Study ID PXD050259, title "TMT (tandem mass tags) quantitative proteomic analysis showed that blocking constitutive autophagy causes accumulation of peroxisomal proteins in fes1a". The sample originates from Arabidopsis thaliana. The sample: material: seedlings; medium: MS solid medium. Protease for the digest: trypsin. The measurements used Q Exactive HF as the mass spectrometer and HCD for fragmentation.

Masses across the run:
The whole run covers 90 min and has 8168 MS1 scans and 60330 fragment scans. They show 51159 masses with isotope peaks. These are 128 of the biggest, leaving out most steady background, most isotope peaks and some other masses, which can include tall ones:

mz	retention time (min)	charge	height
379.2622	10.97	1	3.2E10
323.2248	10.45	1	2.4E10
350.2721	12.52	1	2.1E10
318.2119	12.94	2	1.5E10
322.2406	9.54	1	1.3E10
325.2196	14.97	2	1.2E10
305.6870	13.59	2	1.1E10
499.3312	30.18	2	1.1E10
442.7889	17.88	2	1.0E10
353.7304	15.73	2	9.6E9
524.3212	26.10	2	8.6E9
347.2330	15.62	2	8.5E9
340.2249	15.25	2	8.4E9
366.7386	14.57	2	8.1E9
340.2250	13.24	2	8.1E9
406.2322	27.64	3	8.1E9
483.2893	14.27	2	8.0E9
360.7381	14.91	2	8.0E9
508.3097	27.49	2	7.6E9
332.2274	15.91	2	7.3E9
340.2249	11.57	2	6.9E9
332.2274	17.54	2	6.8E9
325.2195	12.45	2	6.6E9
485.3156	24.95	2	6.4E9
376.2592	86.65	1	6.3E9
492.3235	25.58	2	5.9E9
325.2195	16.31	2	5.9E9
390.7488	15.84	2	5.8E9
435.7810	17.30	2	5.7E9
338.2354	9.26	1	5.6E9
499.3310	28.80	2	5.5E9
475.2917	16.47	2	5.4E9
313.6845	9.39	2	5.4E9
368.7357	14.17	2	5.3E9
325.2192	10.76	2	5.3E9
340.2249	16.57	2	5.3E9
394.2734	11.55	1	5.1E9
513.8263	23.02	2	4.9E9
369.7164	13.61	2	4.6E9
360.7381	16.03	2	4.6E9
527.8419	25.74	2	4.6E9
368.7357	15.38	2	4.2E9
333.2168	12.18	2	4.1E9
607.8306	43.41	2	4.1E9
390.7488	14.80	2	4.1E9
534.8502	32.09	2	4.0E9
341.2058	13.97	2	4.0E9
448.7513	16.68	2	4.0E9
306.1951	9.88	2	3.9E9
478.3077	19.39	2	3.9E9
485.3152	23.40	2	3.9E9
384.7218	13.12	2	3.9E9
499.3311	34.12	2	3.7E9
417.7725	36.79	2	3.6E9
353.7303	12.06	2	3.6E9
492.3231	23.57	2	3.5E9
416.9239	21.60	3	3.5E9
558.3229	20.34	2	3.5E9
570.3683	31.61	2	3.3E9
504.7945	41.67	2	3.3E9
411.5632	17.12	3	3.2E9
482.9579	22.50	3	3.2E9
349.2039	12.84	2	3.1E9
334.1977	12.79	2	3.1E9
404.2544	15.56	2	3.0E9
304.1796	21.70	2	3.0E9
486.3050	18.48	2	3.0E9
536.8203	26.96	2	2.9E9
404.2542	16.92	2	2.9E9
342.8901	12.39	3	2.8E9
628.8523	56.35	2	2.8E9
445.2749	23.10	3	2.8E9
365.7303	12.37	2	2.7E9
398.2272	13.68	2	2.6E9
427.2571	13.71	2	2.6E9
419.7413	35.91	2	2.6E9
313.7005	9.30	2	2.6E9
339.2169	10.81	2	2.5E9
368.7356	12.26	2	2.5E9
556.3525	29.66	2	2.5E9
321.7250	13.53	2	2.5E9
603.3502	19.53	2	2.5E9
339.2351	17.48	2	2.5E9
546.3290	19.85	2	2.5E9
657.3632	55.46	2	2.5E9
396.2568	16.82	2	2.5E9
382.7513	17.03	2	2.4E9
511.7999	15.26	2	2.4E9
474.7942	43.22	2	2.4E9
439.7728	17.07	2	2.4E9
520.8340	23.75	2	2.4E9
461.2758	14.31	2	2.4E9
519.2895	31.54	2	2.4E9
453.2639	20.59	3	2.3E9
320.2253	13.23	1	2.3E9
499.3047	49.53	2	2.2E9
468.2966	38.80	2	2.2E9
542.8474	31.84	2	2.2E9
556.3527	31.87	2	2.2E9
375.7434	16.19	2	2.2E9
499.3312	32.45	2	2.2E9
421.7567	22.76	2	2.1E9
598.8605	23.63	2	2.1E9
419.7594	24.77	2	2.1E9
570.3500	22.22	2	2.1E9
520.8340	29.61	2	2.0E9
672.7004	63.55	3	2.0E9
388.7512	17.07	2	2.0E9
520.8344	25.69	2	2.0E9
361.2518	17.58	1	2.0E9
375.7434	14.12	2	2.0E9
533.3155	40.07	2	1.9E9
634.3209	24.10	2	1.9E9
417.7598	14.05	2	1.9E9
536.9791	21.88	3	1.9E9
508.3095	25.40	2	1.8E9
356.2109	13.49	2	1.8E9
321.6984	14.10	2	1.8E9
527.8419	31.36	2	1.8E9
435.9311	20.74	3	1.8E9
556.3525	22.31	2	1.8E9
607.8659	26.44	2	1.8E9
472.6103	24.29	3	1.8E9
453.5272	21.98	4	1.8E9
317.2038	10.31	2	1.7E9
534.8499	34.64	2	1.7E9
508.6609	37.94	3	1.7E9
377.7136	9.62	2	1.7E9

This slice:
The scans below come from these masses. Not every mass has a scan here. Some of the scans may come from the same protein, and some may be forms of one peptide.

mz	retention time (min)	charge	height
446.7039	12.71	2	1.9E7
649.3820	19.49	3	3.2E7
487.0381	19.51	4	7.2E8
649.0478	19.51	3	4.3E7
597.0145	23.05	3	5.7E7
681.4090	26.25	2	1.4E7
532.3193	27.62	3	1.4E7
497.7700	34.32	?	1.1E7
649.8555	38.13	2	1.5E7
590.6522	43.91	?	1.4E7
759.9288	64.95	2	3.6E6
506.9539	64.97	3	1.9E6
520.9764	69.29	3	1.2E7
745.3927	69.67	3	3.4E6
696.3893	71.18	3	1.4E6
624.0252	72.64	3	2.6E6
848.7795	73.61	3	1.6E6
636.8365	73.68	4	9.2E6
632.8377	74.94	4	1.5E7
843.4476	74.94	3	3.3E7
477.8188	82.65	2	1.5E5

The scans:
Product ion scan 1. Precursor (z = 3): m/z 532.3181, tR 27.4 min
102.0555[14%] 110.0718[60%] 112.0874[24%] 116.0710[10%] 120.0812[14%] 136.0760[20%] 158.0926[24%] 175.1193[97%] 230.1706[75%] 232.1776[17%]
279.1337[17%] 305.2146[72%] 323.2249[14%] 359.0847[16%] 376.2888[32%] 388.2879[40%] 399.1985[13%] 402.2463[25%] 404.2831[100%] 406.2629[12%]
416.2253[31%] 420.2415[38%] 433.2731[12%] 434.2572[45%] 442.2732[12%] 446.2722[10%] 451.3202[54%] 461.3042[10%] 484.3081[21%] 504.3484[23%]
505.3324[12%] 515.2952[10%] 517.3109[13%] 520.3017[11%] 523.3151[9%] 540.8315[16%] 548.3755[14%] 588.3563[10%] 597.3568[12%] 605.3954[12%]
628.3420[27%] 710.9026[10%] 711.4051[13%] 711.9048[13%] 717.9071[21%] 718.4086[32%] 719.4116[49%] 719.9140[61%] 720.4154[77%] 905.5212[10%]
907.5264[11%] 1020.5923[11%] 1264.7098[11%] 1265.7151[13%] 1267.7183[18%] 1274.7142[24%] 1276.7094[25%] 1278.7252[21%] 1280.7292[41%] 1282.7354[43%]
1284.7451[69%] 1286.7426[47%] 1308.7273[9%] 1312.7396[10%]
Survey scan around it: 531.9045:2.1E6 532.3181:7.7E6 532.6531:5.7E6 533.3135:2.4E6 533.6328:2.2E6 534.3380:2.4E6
Labelled peaks:
175.12,y1
416.23,y4
515.30,y5
588.36,y8++
420.24,b1
540.83,b4++
158.09,y1-NH3
399.20,y4-NH3
102.06,Imm-E
112.09,Imm-R-NH3
305.21,intact tag
Sequence: [TMTpro]-DVEK[TMTpro]VPSGR (moderate, 70%)

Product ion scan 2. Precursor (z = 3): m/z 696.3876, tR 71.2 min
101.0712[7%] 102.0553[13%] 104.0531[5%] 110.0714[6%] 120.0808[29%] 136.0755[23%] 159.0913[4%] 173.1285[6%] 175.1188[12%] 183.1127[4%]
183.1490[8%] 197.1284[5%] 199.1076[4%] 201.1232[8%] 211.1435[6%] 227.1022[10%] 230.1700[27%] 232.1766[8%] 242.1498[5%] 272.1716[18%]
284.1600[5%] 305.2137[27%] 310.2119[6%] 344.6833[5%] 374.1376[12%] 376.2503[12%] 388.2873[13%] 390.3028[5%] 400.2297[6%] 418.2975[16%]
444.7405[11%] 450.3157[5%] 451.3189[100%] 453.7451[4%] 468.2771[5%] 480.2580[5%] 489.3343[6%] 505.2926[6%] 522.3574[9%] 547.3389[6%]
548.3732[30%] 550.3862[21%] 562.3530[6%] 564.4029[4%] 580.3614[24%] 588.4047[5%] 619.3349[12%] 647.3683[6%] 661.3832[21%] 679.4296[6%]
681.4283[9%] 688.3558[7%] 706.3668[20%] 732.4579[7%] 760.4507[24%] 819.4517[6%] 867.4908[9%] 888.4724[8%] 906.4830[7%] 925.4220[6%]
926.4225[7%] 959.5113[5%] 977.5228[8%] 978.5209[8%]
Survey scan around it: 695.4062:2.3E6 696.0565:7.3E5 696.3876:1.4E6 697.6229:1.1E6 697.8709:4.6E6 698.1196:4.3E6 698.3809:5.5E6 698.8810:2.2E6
Labelled peaks: no assignments
Sequence: no peptide assigned
Some peaks fit a peptide that may have been co-isolated: [TMTpro]-AENSLSALQGEMVK[TMTpro]/3 at m/z 695.72, with y1 451.32, b2 505.29, y2 550.39, b3 619.33, y3 681.43, b4 706.37, b5 819.45, y5 867.49, b6 906.48, b7 977.52

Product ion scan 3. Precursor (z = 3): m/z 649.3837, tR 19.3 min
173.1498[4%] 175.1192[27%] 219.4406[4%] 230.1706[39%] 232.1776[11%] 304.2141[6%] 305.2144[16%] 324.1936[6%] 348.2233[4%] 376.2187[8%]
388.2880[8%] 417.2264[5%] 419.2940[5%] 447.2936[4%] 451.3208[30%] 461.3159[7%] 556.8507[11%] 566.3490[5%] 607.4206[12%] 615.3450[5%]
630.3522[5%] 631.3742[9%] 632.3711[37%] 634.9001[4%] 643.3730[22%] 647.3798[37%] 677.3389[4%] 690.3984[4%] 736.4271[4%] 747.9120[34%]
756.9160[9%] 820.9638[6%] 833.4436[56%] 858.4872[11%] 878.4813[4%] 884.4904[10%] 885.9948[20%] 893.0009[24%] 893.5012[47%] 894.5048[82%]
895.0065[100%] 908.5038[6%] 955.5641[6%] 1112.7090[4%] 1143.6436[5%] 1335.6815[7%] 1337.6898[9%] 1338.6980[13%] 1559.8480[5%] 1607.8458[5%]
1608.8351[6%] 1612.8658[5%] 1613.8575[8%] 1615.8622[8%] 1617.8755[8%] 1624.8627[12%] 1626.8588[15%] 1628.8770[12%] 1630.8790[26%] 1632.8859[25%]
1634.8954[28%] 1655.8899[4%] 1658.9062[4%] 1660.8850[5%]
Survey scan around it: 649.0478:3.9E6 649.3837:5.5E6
Labelled peaks:
451.32,y1
566.35,y2
556.85,y4++
461.32,b1
647.38,b3
324.19,b3++
833.44,b5
417.23,b5++
690.40,b7++
747.91,b8++
630.35,b3-NH3
643.37,precursor-NH3+++
305.21,intact tag
Sequence: [TMTpro]-RADADK[TMTpro]NDK[TMTpro] at M+1 (very high, 98%)

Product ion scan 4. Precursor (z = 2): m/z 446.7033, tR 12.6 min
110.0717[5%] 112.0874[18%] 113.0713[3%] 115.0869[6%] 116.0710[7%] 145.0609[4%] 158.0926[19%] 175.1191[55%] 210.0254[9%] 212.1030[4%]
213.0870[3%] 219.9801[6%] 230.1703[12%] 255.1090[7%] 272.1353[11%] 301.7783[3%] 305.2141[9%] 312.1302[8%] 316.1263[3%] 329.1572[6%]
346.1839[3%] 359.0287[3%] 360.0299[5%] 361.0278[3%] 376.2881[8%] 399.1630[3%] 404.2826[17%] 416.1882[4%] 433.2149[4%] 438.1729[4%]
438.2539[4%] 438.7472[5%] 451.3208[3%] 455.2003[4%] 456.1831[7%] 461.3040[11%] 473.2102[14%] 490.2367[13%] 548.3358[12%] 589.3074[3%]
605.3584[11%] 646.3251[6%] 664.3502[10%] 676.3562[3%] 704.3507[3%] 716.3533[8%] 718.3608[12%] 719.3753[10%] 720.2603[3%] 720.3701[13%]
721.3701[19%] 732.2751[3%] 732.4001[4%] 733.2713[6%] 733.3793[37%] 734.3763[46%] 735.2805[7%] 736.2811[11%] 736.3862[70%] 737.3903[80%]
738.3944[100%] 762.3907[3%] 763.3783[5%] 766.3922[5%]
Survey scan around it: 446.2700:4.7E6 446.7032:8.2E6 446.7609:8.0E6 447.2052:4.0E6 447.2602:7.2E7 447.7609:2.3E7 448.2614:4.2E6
Labelled peaks:
175.12,y1
346.18,y3
433.21,y4
490.24,y5
158.09,y1-NH3
272.14,y2-NH3
329.16,y3-NH3
416.19,y4-NH3
473.21,y5-NH3
112.09,Imm-R-NH3
Sequence: [Acetyl]-M[Oxidation]GRGSGNR (moderate, 80%)

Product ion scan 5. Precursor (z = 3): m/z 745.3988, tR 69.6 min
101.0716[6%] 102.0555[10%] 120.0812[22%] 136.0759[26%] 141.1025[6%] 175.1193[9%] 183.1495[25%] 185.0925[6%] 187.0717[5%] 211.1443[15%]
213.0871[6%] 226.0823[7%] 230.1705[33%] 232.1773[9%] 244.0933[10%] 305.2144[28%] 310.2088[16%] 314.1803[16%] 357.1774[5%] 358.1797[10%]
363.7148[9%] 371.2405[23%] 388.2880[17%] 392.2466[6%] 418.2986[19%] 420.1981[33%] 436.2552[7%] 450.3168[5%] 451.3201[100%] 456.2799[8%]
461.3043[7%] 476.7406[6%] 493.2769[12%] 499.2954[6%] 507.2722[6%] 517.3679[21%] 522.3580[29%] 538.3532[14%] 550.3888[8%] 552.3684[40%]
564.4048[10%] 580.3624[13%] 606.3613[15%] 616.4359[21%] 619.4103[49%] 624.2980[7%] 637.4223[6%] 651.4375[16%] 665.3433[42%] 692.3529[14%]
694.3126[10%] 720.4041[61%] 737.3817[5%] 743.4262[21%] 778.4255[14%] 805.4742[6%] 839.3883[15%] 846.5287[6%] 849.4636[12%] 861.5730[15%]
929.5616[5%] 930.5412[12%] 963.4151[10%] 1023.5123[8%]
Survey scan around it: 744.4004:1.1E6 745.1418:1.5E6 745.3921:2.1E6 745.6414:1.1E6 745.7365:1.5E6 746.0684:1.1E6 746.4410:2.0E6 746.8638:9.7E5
Labelled peaks:
451.32,y1
522.36,y2
499.30,b2
314.18,b3++
363.71,b4++
101.07,Imm-Q
102.06,Imm-E
120.08,Imm-F
136.08,Imm-Y
305.21,intact tag
Sequence: [TMTpro]-GHQVVEDGYEFFAK[TMTpro] (low, 40%)

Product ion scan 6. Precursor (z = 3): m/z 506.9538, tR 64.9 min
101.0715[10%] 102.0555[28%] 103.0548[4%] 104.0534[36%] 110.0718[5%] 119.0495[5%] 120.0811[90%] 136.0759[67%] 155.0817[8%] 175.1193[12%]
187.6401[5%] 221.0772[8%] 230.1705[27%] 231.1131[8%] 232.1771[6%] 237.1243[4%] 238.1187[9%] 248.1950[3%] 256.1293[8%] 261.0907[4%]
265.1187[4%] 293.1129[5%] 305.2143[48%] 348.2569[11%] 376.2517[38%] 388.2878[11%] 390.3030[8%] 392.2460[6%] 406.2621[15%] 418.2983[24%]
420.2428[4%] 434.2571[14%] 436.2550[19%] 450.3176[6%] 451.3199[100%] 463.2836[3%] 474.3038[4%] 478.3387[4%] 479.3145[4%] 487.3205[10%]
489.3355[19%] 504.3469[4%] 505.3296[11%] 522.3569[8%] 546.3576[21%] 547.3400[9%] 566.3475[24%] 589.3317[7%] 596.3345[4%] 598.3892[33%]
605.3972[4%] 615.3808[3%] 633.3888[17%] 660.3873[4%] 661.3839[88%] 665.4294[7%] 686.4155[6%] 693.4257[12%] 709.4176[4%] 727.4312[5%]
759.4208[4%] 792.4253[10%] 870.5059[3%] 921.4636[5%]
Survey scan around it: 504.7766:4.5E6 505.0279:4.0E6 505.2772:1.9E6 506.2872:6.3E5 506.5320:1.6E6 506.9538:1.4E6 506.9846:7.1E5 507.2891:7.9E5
Labelled peaks:
451.32,y1
598.39,y2
727.43,y3
376.25,b1
489.34,b2
546.36,b3
661.38,b4
792.43,b5
921.46,b6
709.42,y3-H2O
348.26,a1
633.39,a4
261.09,ME internal
102.06,Imm-E
104.05,Imm-M
120.08,Imm-F
305.21,intact tag
Sequence: [TMTpro]-AIGDMEFK[TMTpro] (very high, 99%)

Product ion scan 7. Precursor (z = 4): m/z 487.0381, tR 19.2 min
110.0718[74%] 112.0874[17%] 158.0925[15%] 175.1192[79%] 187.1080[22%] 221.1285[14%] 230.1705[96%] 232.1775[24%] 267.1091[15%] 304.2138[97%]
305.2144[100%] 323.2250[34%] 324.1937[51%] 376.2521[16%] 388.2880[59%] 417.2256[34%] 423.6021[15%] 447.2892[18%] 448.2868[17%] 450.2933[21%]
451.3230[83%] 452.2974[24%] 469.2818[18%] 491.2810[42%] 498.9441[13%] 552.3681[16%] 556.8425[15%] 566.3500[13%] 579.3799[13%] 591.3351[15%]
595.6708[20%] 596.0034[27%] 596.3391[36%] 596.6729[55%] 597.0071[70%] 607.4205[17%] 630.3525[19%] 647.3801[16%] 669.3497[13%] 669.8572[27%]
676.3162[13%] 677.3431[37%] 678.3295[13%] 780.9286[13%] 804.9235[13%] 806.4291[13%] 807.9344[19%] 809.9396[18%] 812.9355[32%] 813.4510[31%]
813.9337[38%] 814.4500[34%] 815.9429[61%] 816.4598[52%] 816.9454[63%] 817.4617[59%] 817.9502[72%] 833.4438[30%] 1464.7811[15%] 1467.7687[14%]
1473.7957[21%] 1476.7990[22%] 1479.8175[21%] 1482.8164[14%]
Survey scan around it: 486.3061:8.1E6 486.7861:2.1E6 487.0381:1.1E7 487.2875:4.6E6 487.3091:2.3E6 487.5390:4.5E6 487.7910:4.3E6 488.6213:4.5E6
Labelled peaks:
451.32,y1
566.35,y2
647.38,b3
324.19,b3++
833.44,b5
417.23,b5++
498.94,b8+++
630.35,b3-NH3
1476.80,b8-H2O
112.09,Imm-R-NH3
305.21,intact tag
Sequence: [TMTpro]-RADADK[TMTpro]NDK[TMTpro] (high, 90%)

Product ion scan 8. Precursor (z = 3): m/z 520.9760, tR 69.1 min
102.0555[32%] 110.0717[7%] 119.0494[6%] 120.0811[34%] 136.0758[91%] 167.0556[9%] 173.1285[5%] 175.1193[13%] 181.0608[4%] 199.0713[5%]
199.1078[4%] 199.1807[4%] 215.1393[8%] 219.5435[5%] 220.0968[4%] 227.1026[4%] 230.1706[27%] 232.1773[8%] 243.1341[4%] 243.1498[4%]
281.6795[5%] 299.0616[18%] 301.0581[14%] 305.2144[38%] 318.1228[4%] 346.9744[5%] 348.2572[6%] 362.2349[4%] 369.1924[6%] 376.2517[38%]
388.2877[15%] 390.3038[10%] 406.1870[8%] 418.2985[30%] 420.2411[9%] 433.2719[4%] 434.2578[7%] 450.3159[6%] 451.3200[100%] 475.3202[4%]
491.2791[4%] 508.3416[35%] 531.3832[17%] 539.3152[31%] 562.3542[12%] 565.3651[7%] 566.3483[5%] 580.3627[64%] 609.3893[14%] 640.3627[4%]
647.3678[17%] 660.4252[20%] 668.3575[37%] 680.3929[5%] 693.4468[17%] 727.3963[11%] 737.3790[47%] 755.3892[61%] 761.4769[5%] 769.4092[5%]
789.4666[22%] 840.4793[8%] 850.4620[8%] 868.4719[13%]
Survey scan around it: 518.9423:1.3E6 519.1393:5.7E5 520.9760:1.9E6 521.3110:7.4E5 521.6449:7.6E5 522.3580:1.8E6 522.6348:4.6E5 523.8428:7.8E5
Labelled peaks:
451.32,y1
580.36,y2
693.45,y3
376.25,b1
539.32,b2
668.36,b3
755.39,b4
868.47,b5
562.35,y2-H2O
281.68,y2-H2O++
737.38,b4-H2O
850.46,b5-H2O
348.26,a1
640.36,a3
727.40,a4
840.48,a5
215.14,LE-CO internal
243.13,LE internal
102.06,Imm-E
136.08,Imm-Y
305.21,intact tag
Sequence: [TMTpro]-AYESLLEK[TMTpro] (high, 95%)

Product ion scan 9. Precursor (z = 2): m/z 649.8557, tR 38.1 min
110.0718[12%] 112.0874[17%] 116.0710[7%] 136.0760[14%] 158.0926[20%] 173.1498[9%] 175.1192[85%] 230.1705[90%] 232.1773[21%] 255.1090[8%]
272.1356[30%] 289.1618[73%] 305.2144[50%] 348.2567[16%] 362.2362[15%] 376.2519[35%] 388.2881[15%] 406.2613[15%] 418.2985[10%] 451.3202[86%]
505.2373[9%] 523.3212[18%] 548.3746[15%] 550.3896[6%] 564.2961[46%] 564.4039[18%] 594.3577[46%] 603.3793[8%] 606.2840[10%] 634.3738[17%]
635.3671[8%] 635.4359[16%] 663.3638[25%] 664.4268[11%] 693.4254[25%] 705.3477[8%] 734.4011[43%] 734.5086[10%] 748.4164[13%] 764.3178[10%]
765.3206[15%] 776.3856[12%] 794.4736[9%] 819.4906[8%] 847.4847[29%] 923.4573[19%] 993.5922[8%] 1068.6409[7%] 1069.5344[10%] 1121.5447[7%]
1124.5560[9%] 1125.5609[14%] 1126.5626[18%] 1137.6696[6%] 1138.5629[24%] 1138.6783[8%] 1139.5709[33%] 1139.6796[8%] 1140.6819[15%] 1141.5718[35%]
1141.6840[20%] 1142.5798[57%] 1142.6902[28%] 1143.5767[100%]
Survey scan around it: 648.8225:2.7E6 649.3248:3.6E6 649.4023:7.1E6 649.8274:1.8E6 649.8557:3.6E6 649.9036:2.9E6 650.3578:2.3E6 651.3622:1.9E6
Labelled peaks:
175.12,y1
289.16,y2
505.24,y4
606.28,y5
705.35,y6
776.39,y7
923.46,y8
376.25,b1
523.32,b2
594.36,b3
693.43,b4
794.47,b5
158.09,y1-NH3
272.14,y2-NH3
348.26,a1
112.09,Imm-R-NH3
305.21,intact tag
Sequence: [TMTpro]-AFAVTSENR (very high, 99%)

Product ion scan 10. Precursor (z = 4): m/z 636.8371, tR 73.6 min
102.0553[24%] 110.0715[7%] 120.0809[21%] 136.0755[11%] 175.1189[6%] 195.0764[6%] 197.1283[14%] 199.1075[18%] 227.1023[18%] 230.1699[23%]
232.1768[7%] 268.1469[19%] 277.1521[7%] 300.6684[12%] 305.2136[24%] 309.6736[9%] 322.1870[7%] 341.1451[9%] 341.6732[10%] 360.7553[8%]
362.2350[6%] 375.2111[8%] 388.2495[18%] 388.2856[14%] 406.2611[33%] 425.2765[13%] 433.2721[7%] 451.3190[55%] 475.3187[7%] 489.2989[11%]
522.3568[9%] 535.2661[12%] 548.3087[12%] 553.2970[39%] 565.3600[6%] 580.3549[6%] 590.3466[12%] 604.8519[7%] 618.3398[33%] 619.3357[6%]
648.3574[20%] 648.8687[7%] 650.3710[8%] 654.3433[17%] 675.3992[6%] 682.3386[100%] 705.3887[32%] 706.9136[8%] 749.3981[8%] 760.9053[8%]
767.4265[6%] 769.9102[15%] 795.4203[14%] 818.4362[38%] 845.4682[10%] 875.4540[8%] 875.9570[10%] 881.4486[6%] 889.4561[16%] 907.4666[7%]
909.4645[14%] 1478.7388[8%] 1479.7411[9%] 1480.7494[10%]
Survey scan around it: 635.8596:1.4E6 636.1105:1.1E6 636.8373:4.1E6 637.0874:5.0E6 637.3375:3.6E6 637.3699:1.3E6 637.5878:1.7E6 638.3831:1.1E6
Labelled peaks:
451.32,y1
360.76,y3++
425.28,y4++
548.31,y6++
604.85,y7++
705.39,y9++
769.91,y10++
818.44,y11++
875.45,y12++
406.26,b1
553.30,b2
682.34,b3
795.42,b4
909.46,b5
760.91,y10-H2O++
489.30,b2-CH4SO
618.34,b3-CH4SO
845.47,b5-CH4SO
654.34,a3
767.43,a4
199.11,PE-CO internal
227.10,PE internal
341.15,NPE internal
102.06,Imm-E
305.21,intact tag
875.96,y12++ M+1
Sequence: [TMTpro]-TM[Oxidation]EINPENSIMDELRK[TMTpro] (very high, 99%)

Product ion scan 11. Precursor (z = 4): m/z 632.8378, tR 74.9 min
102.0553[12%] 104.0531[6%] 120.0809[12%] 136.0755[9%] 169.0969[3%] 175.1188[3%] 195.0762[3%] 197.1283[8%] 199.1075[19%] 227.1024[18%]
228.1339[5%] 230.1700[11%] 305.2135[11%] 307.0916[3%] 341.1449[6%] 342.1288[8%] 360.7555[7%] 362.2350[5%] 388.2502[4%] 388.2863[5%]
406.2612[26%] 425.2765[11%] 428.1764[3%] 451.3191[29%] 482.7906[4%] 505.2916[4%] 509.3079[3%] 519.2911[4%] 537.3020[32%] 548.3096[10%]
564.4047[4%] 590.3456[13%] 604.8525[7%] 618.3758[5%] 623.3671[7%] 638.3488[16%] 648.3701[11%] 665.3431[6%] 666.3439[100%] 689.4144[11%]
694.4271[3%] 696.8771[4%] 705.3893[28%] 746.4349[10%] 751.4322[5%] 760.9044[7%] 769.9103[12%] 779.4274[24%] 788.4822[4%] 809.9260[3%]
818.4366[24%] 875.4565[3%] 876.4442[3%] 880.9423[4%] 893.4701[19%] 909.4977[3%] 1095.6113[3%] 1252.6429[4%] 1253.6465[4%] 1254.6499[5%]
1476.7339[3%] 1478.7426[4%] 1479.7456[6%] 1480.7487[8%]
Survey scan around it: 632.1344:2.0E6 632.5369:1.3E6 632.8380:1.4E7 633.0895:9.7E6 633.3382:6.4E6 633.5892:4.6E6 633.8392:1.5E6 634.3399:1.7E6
Compared with scan 10, this peptide measures about 16.00 Da lighter. The peaks in common include scan 10's y3++, y4++, y6++, y7++, y9++, y10++, y11++ and y12++. Moved by the same mass: scan 10's b2 to 537.30, b3 to 666.34, b4 to 779.43, b5 to 893.47.
Labelled peaks:
451.32,y1
360.76,y3++
425.28,y4++
482.79,y5++
1095.61,y6
548.31,y6++
604.85,y7++
648.37,y8++
705.39,y9++
769.91,y10++
818.44,y11++
875.46,y12++
406.26,b1
537.30,b2
666.34,b3
779.43,b4
893.47,b5
696.88,y9-NH3++
760.90,y10-H2O++
809.93,y11-NH3++
519.29,b2-H2O
876.44,b5-NH3
509.31,a2
638.35,a3
751.43,a4
199.11,PE-CO internal
227.10,PE internal
228.13,IN internal
341.14,NPE internal
428.18,PENS internal
102.06,Imm-E
104.05,Imm-M
305.21,intact tag
Sequence: [TMTpro]-TMEINPENSIMDELRK[TMTpro] (very high, 99%)

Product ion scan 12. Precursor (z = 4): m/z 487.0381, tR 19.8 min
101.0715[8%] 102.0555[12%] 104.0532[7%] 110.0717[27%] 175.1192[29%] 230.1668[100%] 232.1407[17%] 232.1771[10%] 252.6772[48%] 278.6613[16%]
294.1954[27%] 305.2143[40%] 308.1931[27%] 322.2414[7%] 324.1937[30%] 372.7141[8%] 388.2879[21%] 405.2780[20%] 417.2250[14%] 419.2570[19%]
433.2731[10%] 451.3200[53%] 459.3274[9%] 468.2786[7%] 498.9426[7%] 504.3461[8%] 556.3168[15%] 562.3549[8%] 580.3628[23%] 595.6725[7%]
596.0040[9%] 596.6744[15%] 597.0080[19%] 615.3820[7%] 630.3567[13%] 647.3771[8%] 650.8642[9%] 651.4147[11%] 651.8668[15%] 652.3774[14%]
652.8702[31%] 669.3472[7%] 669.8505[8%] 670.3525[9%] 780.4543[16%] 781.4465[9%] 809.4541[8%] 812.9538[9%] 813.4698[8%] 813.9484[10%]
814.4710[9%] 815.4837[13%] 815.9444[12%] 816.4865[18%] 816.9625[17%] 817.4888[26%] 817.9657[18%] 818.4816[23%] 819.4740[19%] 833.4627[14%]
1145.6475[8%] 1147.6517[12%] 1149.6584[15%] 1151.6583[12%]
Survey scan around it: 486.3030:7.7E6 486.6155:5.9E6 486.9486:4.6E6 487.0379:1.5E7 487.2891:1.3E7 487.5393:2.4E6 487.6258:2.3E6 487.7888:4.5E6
The same precursor as scan 7. Shared peaks include scan 7's b3, b3++, b5++, b8+++ and y1.
Labelled peaks:
451.32,y1
647.38,b3
324.19,b3++
417.23,b5++
498.94,b8+++
630.36,b3-NH3
305.21,intact tag
Sequence: [TMTpro]-RADADK[TMTpro]NDK[TMTpro] (high, 90%)

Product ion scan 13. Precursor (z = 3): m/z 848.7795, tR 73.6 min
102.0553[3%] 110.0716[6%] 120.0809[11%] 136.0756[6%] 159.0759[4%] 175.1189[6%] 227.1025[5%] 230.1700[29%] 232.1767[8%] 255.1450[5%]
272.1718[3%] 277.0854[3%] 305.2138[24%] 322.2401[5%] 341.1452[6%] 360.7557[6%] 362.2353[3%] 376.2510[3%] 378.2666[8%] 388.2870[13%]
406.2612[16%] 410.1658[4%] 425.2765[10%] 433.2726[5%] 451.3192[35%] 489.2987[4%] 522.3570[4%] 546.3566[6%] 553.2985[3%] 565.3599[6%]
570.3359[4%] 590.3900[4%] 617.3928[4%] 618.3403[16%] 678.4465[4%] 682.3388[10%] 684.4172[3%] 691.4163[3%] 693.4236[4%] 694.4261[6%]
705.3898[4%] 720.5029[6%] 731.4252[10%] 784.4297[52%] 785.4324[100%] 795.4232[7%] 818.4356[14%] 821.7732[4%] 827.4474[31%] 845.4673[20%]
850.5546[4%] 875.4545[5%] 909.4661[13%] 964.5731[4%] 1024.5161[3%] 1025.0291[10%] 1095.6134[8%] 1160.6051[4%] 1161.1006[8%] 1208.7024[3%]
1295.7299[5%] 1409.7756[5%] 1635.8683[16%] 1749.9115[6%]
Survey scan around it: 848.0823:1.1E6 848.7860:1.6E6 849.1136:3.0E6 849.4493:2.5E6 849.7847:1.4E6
Same neutral mass as scan 10, at another charge and at about the same time. Shared peaks include scan 10's b4, b5, y1, y3++, y4++, y9++, y11++ and y12++.
Labelled peaks:
451.32,y1
720.50,y3
360.76,y3++
425.28,y4++
964.57,y5
1095.61,y6
1208.70,y7
1295.73,y8
1409.78,y9
705.39,y9++
1635.87,y11
818.44,y11++
1749.91,y12
875.45,y12++
406.26,b1
553.30,b2
682.34,b3
795.42,b4
909.47,b5
590.39,y2-NH3
489.30,b2-CH4SO
618.34,b3-CH4SO
731.43,b4-CH4SO
845.47,b5-CH4SO
378.27,a1
827.45,precursor-CH4SO+++
341.15,NPE internal
102.06,Imm-E
305.21,intact tag
Sequence: [TMTpro]-TM[Oxidation]EINPENSIMDELRK[TMTpro] (very high, 99%)

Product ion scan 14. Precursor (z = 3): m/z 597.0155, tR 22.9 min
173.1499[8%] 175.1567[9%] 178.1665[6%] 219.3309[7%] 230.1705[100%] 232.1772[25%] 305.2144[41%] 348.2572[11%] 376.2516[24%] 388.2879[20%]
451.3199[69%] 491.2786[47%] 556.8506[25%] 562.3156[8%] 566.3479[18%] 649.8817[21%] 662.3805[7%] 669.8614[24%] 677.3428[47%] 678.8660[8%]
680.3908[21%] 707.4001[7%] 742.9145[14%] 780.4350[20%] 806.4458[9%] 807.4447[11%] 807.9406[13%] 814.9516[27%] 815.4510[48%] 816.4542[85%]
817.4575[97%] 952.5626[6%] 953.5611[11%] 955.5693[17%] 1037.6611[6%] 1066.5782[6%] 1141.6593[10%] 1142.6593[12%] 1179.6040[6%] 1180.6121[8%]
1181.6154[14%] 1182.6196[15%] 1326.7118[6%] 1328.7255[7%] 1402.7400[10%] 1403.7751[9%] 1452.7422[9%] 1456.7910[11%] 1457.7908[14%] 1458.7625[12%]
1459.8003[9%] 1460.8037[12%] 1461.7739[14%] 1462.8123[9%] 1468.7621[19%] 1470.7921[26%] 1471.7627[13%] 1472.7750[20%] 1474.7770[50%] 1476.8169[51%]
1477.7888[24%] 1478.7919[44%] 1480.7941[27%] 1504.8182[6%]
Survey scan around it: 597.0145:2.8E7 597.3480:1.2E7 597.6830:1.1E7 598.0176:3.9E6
Compared with scan 7, this peptide measures about 156.10 Da lighter. Shared peaks include scan 7's y1 and y2. Moved by the same mass: scan 7's b3 to 491.28 (b2 here), b5 to 677.34 (b4 here).
Labelled peaks:
451.32,y1
566.35,y2
680.39,y3
556.85,y4++
649.88,y6++
707.40,y7++
376.25,b1
491.28,b2
562.32,b3
677.34,b4
669.86,b7++
662.38,y3-H2O
348.26,a1
305.21,intact tag
Sequence: [TMTpro]-ADADK[TMTpro]NDK[TMTpro] (very high, 99%)

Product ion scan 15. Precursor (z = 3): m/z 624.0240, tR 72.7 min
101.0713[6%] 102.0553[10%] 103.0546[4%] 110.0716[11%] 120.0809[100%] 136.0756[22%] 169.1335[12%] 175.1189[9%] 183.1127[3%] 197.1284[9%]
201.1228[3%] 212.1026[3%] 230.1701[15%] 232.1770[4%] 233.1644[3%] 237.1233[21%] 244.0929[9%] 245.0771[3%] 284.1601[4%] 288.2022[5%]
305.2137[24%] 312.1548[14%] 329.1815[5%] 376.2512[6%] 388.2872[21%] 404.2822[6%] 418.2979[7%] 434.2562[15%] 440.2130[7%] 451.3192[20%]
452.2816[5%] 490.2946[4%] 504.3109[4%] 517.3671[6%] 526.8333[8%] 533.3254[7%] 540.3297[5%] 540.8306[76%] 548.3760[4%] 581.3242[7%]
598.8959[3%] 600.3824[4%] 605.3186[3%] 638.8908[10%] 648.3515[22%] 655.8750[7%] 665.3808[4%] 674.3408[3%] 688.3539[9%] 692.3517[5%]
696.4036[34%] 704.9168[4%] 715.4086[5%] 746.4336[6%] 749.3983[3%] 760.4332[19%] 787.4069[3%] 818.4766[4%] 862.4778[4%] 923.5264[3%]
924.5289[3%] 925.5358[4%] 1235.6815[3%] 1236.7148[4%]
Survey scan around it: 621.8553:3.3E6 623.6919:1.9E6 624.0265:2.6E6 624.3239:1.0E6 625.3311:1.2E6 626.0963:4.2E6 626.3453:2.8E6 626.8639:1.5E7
Labelled peaks:
237.12,y2
434.26,b1
533.33,b2
648.35,b3
540.83,b4++
638.89,b6++
696.40,b7++
760.43,b8++
169.13,PV-CO internal
197.13,PV internal
244.09,DQ internal
312.15,PVD internal
440.21,PVDQ internal
101.07,Imm-Q
102.06,Imm-E
120.08,Imm-F
305.21,intact tag
Sequence: [TMTpro]-EVDK[TMTpro]PVDQIFA at M+1 (very high, 99%)

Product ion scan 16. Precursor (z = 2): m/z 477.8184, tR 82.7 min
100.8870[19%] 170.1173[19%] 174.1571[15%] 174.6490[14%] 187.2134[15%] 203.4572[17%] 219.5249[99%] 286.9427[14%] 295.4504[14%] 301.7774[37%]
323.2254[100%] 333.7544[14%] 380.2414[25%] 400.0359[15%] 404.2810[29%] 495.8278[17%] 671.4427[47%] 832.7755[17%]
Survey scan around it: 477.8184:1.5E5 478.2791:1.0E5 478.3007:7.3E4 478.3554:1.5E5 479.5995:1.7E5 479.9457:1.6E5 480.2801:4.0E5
Labelled peaks: no assignments
Sequence: none found

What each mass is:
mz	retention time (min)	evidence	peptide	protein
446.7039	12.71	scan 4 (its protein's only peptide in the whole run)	[Acetyl]-M[Oxidation]GRGSGNR (uncertain)	T13D4.3, if the peptide is right (rests on one peptide)
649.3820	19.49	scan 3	[TMTpro]-RADADK[TMTpro]NDK[TMTpro] at M+1	HSP90-2 (or a close relative)
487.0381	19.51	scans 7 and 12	[TMTpro]-RADADK[TMTpro]NDK[TMTpro]	HSP90-2 (or a close relative)
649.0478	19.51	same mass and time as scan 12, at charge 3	[TMTpro]-RADADK[TMTpro]NDK[TMTpro]	HSP90-2 (or a close relative)
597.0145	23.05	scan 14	[TMTpro]-ADADK[TMTpro]NDK[TMTpro]	HSP90-2 (or a close relative)
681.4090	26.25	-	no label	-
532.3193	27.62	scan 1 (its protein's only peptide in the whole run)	[TMTpro]-DVEK[TMTpro]VPSGR (uncertain)	PER7, if the peptide is right (rests on one peptide)
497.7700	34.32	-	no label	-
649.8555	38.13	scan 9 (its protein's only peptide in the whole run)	[TMTpro]-AFAVTSENR	Multiple inositol polyphosphate phosphatase 1 (A0A7G2DS08) (rests on one peptide)
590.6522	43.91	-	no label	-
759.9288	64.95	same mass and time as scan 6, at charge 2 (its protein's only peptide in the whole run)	[TMTpro]-AIGDMEFK[TMTpro]	PPC4-2 (or a close relative) (rests on one peptide)
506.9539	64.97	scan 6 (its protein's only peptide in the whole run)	[TMTpro]-AIGDMEFK[TMTpro]	PPC4-2 (or a close relative) (rests on one peptide)
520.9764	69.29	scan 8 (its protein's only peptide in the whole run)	[TMTpro]-AYESLLEK[TMTpro]	SRL1 (rests on one peptide)
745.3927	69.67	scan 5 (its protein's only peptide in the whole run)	[TMTpro]-GHQVVEDGYEFFAK[TMTpro] (only a guess)	TOPP8 (or a close relative), if the peptide is right (rests on one peptide)
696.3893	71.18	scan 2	no label	-
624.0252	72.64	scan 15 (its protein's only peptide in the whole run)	[TMTpro]-EVDK[TMTpro]PVDQIFA at M+1	F3H (rests on one peptide)
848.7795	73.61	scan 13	[TMTpro]-TM[Oxidation]EINPENSIMDELRK[TMTpro]	HSP90-2 (or a close relative)
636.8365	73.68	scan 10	[TMTpro]-TM[Oxidation]EINPENSIMDELRK[TMTpro]	HSP90-2 (or a close relative)
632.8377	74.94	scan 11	[TMTpro]-TMEINPENSIMDELRK[TMTpro]	HSP90-2 (or a close relative)
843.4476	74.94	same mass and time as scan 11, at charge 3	[TMTpro]-TMEINPENSIMDELRK[TMTpro]	HSP90-2 (or a close relative)
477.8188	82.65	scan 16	no label	-

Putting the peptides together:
- Scans 3, 7, 10, 11, 12, 13 and 14: 3 peptides of Heat shock protein 90-2 (HSP90-2, P55737). These scans cover residues 604-628 of its 699 residues. Each could also come from a close relative.